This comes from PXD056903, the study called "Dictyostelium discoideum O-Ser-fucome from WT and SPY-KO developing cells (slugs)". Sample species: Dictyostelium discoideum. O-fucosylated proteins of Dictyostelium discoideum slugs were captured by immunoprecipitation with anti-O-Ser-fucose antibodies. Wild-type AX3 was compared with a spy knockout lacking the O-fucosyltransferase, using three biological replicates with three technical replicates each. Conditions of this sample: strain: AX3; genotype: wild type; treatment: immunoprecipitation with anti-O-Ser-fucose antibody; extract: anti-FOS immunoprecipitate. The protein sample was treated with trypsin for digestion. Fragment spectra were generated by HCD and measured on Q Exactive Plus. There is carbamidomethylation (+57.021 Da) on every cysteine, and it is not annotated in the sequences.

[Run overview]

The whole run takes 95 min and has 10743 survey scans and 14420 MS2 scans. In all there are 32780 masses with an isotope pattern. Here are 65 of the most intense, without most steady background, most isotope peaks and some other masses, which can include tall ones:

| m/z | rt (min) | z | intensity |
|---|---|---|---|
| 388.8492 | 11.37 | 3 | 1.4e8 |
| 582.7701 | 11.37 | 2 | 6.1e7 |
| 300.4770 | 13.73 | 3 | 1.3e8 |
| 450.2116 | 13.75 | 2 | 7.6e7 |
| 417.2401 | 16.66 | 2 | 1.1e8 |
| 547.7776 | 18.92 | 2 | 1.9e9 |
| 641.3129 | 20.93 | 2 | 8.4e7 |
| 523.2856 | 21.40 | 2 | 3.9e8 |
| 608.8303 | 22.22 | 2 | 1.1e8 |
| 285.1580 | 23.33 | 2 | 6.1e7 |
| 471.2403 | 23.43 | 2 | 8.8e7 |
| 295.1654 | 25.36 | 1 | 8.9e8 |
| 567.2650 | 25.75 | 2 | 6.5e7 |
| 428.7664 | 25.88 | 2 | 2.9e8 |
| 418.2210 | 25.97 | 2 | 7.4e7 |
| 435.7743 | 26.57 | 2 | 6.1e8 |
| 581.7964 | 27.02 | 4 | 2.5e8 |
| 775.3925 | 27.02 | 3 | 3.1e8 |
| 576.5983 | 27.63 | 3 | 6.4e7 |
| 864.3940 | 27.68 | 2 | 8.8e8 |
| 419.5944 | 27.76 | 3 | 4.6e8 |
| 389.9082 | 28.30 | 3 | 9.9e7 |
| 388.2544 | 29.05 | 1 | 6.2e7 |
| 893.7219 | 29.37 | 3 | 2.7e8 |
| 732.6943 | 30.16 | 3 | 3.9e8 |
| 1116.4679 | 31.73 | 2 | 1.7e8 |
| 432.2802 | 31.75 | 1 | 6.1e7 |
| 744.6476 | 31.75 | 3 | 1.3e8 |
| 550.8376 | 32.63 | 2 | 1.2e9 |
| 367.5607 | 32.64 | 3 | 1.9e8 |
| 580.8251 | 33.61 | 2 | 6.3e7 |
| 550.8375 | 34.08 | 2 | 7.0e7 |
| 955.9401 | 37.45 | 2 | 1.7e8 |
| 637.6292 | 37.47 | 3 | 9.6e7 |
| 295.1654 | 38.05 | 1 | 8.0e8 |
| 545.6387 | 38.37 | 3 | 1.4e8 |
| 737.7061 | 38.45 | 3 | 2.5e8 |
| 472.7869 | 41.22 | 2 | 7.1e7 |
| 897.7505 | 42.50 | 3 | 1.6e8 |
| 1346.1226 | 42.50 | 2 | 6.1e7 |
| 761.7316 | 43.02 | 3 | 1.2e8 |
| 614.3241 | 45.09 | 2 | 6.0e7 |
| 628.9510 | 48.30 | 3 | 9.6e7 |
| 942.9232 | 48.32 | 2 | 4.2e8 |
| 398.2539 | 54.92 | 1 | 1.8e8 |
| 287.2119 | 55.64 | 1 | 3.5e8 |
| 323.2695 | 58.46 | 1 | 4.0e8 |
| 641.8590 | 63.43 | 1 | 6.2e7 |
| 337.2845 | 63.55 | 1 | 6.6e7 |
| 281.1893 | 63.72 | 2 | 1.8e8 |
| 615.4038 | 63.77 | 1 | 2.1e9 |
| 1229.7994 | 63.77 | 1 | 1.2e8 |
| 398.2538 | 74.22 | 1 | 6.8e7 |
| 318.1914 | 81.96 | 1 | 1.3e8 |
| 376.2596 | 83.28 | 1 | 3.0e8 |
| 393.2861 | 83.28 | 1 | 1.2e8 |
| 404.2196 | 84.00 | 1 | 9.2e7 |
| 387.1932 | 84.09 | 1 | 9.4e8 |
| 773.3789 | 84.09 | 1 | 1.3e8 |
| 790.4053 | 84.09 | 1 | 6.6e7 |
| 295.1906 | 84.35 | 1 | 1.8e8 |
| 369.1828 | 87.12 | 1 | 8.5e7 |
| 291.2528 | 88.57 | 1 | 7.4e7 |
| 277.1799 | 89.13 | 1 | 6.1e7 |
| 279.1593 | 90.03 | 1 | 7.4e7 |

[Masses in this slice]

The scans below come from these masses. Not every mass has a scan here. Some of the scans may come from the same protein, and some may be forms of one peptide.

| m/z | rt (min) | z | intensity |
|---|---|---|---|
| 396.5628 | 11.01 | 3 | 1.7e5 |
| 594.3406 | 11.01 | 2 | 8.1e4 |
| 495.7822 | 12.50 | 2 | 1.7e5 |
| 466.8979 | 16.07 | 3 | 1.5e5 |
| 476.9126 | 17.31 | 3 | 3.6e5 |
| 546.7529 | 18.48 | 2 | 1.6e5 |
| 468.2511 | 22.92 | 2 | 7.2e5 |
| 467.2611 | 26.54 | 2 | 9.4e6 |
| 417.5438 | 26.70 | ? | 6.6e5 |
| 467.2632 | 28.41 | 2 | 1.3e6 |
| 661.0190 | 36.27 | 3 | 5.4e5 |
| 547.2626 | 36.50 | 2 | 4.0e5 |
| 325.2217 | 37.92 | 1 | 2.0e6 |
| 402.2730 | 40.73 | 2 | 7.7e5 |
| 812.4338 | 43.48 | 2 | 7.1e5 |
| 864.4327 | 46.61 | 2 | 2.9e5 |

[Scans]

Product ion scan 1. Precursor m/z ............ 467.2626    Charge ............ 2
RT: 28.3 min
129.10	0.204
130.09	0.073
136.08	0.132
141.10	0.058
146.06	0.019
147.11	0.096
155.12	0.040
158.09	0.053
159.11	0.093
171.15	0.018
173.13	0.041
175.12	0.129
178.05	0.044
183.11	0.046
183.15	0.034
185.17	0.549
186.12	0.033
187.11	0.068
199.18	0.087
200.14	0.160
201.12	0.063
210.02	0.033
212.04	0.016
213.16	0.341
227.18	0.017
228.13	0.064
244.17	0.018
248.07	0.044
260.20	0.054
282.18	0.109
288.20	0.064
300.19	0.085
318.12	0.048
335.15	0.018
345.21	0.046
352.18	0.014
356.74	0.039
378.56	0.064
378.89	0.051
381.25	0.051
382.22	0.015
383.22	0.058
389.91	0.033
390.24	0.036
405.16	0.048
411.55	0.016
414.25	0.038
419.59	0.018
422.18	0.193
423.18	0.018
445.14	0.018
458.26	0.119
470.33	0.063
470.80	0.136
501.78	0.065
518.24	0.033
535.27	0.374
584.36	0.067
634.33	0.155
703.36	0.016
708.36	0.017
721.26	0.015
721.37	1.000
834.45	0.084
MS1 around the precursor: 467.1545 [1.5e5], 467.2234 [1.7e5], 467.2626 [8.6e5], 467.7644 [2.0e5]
Fragment annotation: 158.09 -> y1-NH3+, 159.11 -> internal-SV-CO, 173.13 -> internal-LS-CO, 175.12 -> y1+, 183.11 -> internal-LS-H2O, 185.17 -> a2+, 187.11 -> internal-SV, 201.12 -> internal-LS, 213.16 -> b2+, 248.07 -> internal-SC, 282.18 -> b3-H2O+, 300.19 -> b3+, 318.12 -> y2-NH3+, 335.15 -> y2+, 352.18 -> y6-H2O++, 381.25 -> b4-H2O+, 405.16 -> y3-NH3+, 422.18 -> y3+, 458.26 -> prec-H2O++, 518.24 -> y4-NH3+, 535.27 -> y4+, 634.33 -> y5+, 703.36 -> y6-H2O+, 721.37 -> y6+, 834.45 -> y7+
Best match: VLSVLSCR (confident)

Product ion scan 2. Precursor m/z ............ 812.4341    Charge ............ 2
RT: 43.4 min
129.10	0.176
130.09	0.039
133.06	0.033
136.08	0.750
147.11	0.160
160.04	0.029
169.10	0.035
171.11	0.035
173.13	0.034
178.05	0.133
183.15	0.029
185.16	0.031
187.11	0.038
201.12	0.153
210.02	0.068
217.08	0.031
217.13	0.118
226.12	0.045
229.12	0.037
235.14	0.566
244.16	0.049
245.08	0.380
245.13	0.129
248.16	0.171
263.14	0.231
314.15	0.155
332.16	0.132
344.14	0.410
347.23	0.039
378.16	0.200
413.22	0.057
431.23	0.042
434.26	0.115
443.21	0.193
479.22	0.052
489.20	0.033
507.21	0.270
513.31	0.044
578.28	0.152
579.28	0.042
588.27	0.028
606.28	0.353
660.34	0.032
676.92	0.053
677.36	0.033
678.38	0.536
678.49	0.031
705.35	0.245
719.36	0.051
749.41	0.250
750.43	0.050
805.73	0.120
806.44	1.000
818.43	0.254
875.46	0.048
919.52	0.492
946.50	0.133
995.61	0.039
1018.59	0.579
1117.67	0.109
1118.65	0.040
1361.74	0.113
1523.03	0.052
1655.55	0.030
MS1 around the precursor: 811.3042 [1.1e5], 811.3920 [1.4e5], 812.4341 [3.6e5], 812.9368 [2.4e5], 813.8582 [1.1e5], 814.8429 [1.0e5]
Fragment annotation: 129.10 -> y1-H2O+, 130.09 -> y1-NH3+, 136.08 -> Imm-Y, 147.11 -> y1+, 169.10 -> internal-AP, 171.11 -> internal-IG, 173.13 -> internal-VT-CO, 187.11 -> internal-SV, 201.12 -> internal-VT, 217.08 -> internal-DE-CO, 226.12 -> internal-GAP, 229.12 -> internal-EV, 235.14 -> a2+, 245.08 -> internal-DE, 245.13 -> b2-H2O+, 248.16 -> y2+, 263.14 -> b2+, 314.15 -> internal-PFS-H2O, 332.16 -> internal-PFS, 344.14 -> internal-VDE, 347.23 -> y3+, 378.16 -> b3+, 431.23 -> internal-PFSV, 434.26 -> y4+, 443.21 -> internal-VDEV, 479.22 -> a4+, 489.20 -> b4-H2O+, 507.21 -> b4+, 578.28 -> a5+, 588.27 -> b5-H2O+, 606.28 -> b5+, 678.38 -> y6+, 705.35 -> b6+, 749.41 -> y7+, 806.44 -> y8+, 818.43 -> b7+, 875.46 -> b8+, 919.52 -> y9+, 946.50 -> b9+, 1018.59 -> y10+, 1117.67 -> y11+, 1361.74 -> y13+
Best match: YVDEVVIGAPFSVTK (confident)

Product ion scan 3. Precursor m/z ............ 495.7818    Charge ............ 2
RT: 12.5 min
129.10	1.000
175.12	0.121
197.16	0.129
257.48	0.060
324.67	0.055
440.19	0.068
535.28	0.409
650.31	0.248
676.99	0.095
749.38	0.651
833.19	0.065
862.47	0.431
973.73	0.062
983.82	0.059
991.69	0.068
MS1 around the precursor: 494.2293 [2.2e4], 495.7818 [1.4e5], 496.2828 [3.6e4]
Fragment annotation: 175.12 -> y1+, 535.28 -> y5+, 650.31 -> y6+, 749.38 -> y7+, 862.47 -> y8+
Best match: KIVDTSTAR (confident)

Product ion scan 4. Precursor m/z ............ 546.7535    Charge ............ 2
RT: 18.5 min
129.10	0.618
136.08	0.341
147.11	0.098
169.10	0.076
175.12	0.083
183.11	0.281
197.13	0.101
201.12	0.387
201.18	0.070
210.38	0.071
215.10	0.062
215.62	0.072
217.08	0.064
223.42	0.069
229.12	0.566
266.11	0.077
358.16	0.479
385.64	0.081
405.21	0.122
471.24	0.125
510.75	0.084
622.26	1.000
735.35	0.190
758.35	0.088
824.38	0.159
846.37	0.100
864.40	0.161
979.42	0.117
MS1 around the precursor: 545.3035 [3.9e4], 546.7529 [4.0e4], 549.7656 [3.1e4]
Fragment annotation: 129.10 -> y1-H2O+, 147.11 -> y1+, 201.12 -> a2+, 229.12 -> b2+, 358.16 -> b3+, 405.21 -> y4+, 471.24 -> b4+, 622.26 -> y6+, 735.35 -> y7+, 846.37 -> y8-H2O+, 864.40 -> y8+, 979.42 -> y9+
Best match: LDELGCGNSK (confident)

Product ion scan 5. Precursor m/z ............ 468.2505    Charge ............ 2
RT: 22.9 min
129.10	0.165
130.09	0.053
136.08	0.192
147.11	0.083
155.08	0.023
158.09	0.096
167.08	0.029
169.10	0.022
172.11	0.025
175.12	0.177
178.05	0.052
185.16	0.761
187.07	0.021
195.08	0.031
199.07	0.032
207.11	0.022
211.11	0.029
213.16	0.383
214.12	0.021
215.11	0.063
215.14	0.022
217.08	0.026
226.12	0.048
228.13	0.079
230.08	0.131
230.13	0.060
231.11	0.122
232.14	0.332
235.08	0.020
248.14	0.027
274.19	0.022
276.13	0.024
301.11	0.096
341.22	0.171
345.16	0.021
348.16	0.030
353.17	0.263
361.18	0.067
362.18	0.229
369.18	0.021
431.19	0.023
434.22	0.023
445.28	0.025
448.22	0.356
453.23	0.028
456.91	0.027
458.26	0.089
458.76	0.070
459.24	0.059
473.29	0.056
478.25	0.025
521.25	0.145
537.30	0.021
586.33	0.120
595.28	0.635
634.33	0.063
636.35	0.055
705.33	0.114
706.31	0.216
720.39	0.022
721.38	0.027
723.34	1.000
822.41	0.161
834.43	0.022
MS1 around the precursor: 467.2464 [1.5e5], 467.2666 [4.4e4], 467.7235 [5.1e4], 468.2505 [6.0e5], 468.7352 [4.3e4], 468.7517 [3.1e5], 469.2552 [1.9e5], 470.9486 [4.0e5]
Fragment annotation: 158.09 -> y1-NH3+, 175.12 -> y1+, 185.16 -> a2+, 187.07 -> internal-EG, 199.07 -> internal-SE-H2O, 213.16 -> b2+, 215.11 -> y2-NH3+, 217.08 -> internal-SE, 228.13 -> internal-VQ, 232.14 -> y2+, 248.14 -> internal-QF-CO, 276.13 -> internal-QF, 341.22 -> b3+, 353.17 -> y6-H2O++, 361.18 -> y3+, 362.18 -> y6++, 431.19 -> y4-NH3+, 448.22 -> y4+, 595.28 -> y5+, 705.33 -> y6-H2O+, 706.31 -> y6-NH3+, 723.34 -> y6+, 822.41 -> y7+
Best match: IVQFSEGR (confident)

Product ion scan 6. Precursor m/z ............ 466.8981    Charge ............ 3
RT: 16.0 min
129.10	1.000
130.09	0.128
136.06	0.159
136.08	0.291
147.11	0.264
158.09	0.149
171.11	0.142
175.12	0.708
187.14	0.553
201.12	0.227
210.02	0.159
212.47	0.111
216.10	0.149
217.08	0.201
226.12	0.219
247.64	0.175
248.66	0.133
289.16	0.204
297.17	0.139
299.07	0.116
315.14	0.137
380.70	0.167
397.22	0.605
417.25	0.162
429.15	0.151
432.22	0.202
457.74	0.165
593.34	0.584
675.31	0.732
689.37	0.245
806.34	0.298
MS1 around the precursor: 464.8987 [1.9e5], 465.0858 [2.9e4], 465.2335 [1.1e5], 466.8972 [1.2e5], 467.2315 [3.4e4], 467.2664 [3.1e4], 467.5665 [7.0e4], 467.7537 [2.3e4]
Fragment annotation: 158.09 -> y1-NH3+, 175.12 -> y1+, 226.12 -> b2-NH3+, 247.64 -> b5++, 297.17 -> b6++, 397.22 -> b4+, 432.22 -> y3+, 593.34 -> b6+, 675.31 -> y5+, 806.34 -> y6+
Best match: NKGPPVMNEQER (confident)

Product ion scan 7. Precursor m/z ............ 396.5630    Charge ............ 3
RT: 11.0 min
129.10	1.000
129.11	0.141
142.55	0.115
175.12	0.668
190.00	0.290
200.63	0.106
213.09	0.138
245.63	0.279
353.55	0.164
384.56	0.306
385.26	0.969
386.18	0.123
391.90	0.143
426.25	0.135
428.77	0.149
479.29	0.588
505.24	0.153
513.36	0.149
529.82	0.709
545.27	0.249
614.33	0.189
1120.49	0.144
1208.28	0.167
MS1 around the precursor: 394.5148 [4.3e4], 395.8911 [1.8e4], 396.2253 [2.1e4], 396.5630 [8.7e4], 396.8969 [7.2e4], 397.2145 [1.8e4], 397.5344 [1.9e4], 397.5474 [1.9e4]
Fragment annotation: 175.12 -> y1+, 213.09 -> b2-H2O+, 353.55 -> y9+++, 385.26 -> y3+, 428.77 -> y7++, 479.29 -> y8++, 513.36 -> y4+, 529.82 -> y9++
Best match: (ac)-STTTNKKPIR (confident)

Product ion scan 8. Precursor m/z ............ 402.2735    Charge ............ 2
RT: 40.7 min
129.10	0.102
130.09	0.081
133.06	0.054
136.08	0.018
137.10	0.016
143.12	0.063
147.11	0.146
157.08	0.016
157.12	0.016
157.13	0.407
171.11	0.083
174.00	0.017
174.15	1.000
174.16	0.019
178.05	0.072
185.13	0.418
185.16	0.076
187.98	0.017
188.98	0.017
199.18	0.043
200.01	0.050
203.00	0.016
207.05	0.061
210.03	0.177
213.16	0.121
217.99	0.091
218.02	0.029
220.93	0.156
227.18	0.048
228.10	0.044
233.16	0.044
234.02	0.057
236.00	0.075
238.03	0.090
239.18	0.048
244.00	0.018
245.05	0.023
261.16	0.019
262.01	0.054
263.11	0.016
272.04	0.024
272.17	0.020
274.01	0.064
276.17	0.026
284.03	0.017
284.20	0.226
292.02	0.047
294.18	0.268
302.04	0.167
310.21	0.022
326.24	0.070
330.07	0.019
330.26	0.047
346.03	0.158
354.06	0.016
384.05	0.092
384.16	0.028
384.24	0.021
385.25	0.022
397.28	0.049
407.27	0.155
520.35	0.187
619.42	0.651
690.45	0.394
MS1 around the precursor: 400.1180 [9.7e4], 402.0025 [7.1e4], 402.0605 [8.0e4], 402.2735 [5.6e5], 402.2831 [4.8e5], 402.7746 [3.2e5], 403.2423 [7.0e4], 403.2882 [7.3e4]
Fragment annotation: 129.10 -> y1-H2O+, 130.09 -> y1-NH3+, 143.12 -> internal-AV-CO, 147.11 -> y1+, 157.13 -> a2+, 171.11 -> internal-AV, 185.13 -> b2+, 185.16 -> internal-VL-CO, 199.18 -> internal-LL-CO, 213.16 -> internal-VL, 227.18 -> internal-LL, 233.16 -> internal-LF-CO, 261.16 -> internal-LF, 276.17 -> y2-H2O+, 284.20 -> b3+, 294.18 -> y2+, 310.21 -> y5++, 326.24 -> internal-VLL, 397.28 -> b4+, 407.27 -> y3+, 520.35 -> y4+, 619.42 -> y5+, 690.45 -> y6+
Best match: LAVLLFK (confident)

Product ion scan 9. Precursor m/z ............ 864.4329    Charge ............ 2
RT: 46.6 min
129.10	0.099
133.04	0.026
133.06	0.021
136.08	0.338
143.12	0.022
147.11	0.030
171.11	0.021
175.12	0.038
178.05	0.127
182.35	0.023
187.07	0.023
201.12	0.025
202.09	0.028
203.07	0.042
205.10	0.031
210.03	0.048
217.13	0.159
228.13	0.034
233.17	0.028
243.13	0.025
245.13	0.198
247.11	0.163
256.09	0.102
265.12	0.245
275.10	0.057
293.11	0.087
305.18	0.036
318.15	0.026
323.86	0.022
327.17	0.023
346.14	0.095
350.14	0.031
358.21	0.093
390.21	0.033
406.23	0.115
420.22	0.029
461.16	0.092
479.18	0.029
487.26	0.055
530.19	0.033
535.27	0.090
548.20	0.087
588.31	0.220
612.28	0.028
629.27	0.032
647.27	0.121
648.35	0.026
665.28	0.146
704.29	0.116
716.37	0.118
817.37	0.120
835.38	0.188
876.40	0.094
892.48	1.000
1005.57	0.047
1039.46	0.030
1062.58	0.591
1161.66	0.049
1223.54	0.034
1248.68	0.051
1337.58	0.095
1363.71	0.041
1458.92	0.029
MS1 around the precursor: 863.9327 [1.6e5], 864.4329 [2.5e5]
Fragment annotation: 129.10 -> y1-H2O+, 136.08 -> Imm-Y, 143.12 -> internal-GI-CO, 147.11 -> y1+, 171.11 -> internal-GI, 187.07 -> internal-AD, 201.12 -> y2-NH3+, 203.07 -> internal-DS, 217.13 -> internal-PF-CO, 243.13 -> internal-LE, 245.13 -> internal-PF, 265.12 -> a2+, 275.10 -> b2-H2O+, 293.11 -> b2+, 305.18 -> y3+, 346.14 -> b3-H2O+, 350.14 -> internal-YAD, 358.21 -> internal-IPF, 390.21 -> internal-FLE, 406.23 -> y4+, 461.16 -> b4-H2O+, 479.18 -> b4+, 487.26 -> internal-PFLE, 535.27 -> y5+, 548.20 -> b5-H2O+, 588.31 -> internal-PFLET, 647.27 -> b6-H2O+, 648.35 -> y6+, 665.28 -> b6+, 704.29 -> b7-H2O+, 817.37 -> b8-H2O+, 835.38 -> b8+, 892.48 -> y8+, 1005.57 -> y9+, 1062.58 -> y10+, 1161.66 -> y11+, 1248.68 -> y12+, 1363.71 -> y13+
Best match: EYADSVGIPFLETSAK as its M+1 isotope (confident)

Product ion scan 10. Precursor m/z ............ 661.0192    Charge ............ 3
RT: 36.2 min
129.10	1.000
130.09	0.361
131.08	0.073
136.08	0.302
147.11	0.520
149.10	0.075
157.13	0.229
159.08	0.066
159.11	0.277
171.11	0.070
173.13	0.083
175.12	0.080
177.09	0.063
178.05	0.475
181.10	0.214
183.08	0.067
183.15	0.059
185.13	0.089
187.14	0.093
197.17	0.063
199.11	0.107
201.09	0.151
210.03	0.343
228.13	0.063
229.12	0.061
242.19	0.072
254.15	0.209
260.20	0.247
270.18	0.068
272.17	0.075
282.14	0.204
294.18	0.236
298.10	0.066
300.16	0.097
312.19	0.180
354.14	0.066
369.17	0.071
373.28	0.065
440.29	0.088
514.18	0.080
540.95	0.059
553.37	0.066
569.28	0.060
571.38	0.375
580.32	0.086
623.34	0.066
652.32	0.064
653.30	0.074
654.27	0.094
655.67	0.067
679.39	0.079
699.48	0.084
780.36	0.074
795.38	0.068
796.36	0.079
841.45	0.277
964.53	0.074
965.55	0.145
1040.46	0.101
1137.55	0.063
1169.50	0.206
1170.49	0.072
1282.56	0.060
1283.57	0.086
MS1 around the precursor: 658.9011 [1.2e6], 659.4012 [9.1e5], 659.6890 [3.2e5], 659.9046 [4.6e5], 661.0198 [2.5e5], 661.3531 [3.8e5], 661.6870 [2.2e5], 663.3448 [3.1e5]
Fragment annotation: 129.10 -> y1-H2O+, 130.09 -> y1-NH3+, 147.11 -> y1+, 183.08 -> b2-H2O+, 187.14 -> y3++, 201.09 -> b2+, 242.19 -> y2-H2O+, 260.20 -> y2+, 282.14 -> b3-H2O+, 294.18 -> internal-PTI-H2O, 300.16 -> b3+, 312.19 -> internal-PTI, 354.14 -> internal-SEH, 369.17 -> b4-H2O+, 373.28 -> y3+, 440.29 -> internal-IKPT, 553.37 -> y5-H2O+, 571.38 -> y5+, 623.34 -> y16+++, 653.30 -> b6+, 699.48 -> y6+, 841.45 -> y14++, 1040.46 -> b9+, 1169.50 -> b10+, 1282.56 -> b11+, 1283.57 -> b11+ isotope
Best match: (ac)-ASVSEHCLNEIKPTILK (confident)

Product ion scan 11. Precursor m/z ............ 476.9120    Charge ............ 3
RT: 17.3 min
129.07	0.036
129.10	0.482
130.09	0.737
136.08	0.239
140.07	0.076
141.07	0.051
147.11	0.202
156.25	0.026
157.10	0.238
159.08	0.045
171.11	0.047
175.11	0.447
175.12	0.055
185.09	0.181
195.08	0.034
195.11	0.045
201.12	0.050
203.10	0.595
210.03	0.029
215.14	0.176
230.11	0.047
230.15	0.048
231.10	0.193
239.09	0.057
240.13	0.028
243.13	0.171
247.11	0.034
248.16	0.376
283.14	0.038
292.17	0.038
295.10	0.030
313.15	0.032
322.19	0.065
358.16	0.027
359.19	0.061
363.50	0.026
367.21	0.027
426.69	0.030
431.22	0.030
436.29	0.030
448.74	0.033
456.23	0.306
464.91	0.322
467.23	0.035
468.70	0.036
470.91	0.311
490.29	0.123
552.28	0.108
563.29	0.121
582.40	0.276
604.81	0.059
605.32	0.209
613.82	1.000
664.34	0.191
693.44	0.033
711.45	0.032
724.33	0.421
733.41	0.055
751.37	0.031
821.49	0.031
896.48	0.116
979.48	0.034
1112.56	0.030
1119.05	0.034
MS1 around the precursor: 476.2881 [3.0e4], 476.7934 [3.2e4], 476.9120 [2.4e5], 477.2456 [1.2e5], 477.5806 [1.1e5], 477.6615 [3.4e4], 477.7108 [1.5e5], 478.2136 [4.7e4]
Fragment annotation: 129.10 -> y1-H2O+, 130.09 -> y1-NH3+, 136.08 -> Imm-Y, 147.11 -> y1+, 175.11 -> a2+, 185.09 -> b2-H2O+, 203.10 -> b2+, 215.14 -> internal-IE-CO, 230.11 -> internal-TQ, 230.15 -> y2-H2O+, 231.10 -> internal-ET, 243.13 -> internal-IE, 248.16 -> y2+, 292.17 -> internal-YK, 358.16 -> internal-DIE, 359.19 -> y3-H2O+, 367.21 -> y6++, 448.74 -> y7++, 470.91 -> prec-H2O+++, 490.29 -> y4+, 563.29 -> y9++, 604.81 -> y10-H2O++, 605.32 -> y5+, 613.82 -> y10++, 664.34 -> y11++, 733.41 -> y6+, 896.48 -> y7+
Best match: TTTTQYKDIETK (confident)

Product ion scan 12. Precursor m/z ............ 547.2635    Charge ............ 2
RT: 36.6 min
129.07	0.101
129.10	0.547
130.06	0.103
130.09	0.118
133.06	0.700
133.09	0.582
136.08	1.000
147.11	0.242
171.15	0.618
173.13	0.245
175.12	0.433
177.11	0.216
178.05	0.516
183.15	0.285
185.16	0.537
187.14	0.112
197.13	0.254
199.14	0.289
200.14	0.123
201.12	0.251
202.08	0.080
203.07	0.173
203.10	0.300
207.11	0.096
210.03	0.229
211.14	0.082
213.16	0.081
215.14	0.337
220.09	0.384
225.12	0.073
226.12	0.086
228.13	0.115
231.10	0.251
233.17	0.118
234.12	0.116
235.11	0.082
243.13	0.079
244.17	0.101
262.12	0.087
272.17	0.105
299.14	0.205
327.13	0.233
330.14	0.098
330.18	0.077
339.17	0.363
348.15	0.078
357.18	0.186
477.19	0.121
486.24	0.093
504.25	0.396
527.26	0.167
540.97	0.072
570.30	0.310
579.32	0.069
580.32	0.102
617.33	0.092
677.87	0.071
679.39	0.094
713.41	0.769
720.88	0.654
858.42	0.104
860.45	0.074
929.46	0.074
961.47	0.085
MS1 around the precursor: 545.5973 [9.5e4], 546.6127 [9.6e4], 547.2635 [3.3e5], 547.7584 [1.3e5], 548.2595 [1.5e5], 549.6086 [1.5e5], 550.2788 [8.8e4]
Fragment annotation: 133.06 -> y1+, 202.08 -> y2-H2O+, 203.07 -> y2-NH3+, 215.14 -> a2+, 220.09 -> y2+, 225.12 -> b2-H2O+, 243.13 -> b2+, 330.14 -> y3-H2O+, 339.17 -> b3-H2O+, 348.15 -> y3+, 357.18 -> b3+, 477.19 -> y4+, 486.24 -> b4-H2O+, 504.25 -> b4+, 617.33 -> b5+, 961.47 -> b8+
Best match: EINFIEQSN (probable)

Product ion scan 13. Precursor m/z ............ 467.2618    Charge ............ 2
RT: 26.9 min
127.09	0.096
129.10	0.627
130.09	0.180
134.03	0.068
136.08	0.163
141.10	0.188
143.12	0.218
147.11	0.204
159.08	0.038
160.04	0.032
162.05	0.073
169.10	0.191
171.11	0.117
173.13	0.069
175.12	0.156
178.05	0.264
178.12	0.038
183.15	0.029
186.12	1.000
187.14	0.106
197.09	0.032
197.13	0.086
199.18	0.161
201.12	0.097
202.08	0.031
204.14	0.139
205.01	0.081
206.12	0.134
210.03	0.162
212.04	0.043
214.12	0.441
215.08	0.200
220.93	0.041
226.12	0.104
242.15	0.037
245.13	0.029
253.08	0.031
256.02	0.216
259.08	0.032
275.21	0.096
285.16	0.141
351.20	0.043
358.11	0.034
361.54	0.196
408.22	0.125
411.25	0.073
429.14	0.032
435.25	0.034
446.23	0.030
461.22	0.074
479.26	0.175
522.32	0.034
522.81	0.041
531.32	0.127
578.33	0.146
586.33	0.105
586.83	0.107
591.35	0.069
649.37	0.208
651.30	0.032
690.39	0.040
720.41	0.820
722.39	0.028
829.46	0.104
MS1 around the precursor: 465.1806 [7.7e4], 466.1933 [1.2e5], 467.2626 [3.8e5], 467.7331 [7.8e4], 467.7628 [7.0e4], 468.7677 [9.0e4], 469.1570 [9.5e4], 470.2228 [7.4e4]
Fragment annotation: 129.10 -> y1-H2O+, 130.09 -> y1-NH3+, 143.12 -> internal-VA-CO, 147.11 -> y1+, 171.11 -> internal-VA, 186.12 -> a2+, 197.09 -> b2-NH3+, 204.14 -> y2+, 214.12 -> b2+, 242.15 -> internal-VAA, 285.16 -> b3+, 351.20 -> y3+, 408.22 -> y4+, 479.26 -> y5+, 578.33 -> y6+, 649.37 -> y7+, 720.41 -> y8+
Best match: NVAAVAGFGK (confident)

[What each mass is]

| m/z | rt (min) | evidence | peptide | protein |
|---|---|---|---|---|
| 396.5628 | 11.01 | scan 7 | (ac)-STTTNKKPIR | pctA |
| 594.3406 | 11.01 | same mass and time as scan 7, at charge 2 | (ac)-STTTNKKPIR | pctA |
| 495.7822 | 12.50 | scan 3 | KIVDTSTAR | rab1B |
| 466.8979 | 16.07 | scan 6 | NKGPPVMNEQER | pctA |
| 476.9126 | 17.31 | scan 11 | TTTTQYKDIETK | DDB_G0286463 |
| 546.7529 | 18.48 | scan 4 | LDELGCGNSK | cbpI |
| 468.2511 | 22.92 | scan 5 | IVQFSEGR | pctA |
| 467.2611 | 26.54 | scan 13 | NVAAVAGFGK | rps30-1 |
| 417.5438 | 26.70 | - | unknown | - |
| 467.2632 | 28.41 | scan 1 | VLSVLSCR | pctA |
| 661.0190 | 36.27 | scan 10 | (ac)-ASVSEHCLNEIKPTILK | cbpI |
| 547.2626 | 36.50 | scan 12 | EINFIEQSN | pctA |
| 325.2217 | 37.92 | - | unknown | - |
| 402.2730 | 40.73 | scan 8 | LAVLLFK | cbpI |
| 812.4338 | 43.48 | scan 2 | YVDEVVIGAPFSVTK | pctA |
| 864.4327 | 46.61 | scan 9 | EYADSVGIPFLETSAK as its M+1 isotope | rab1B |

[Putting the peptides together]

- Scans 1, 2, 5, 6, 7 and 12: 6 peptides of Ethanolamine-phosphate cytidylyltransferase (pctA, Q55BZ4). These scans cover residues 2-11, 52-63, 186-193, 256-278 and 352-360 of its 360 residues.
- Scans 3 and 9: 2 peptides of Ras-related protein Rab-1B (rab1B, P34140). These scans cover residues 129-153 of its 206 residues.
- Scans 4, 8 and 10: 3 peptides of Calcium-binding protein I (cbpI, Q966R0). These scans cover residues 2-18, 46-52 and 111-120 of its 163 residues.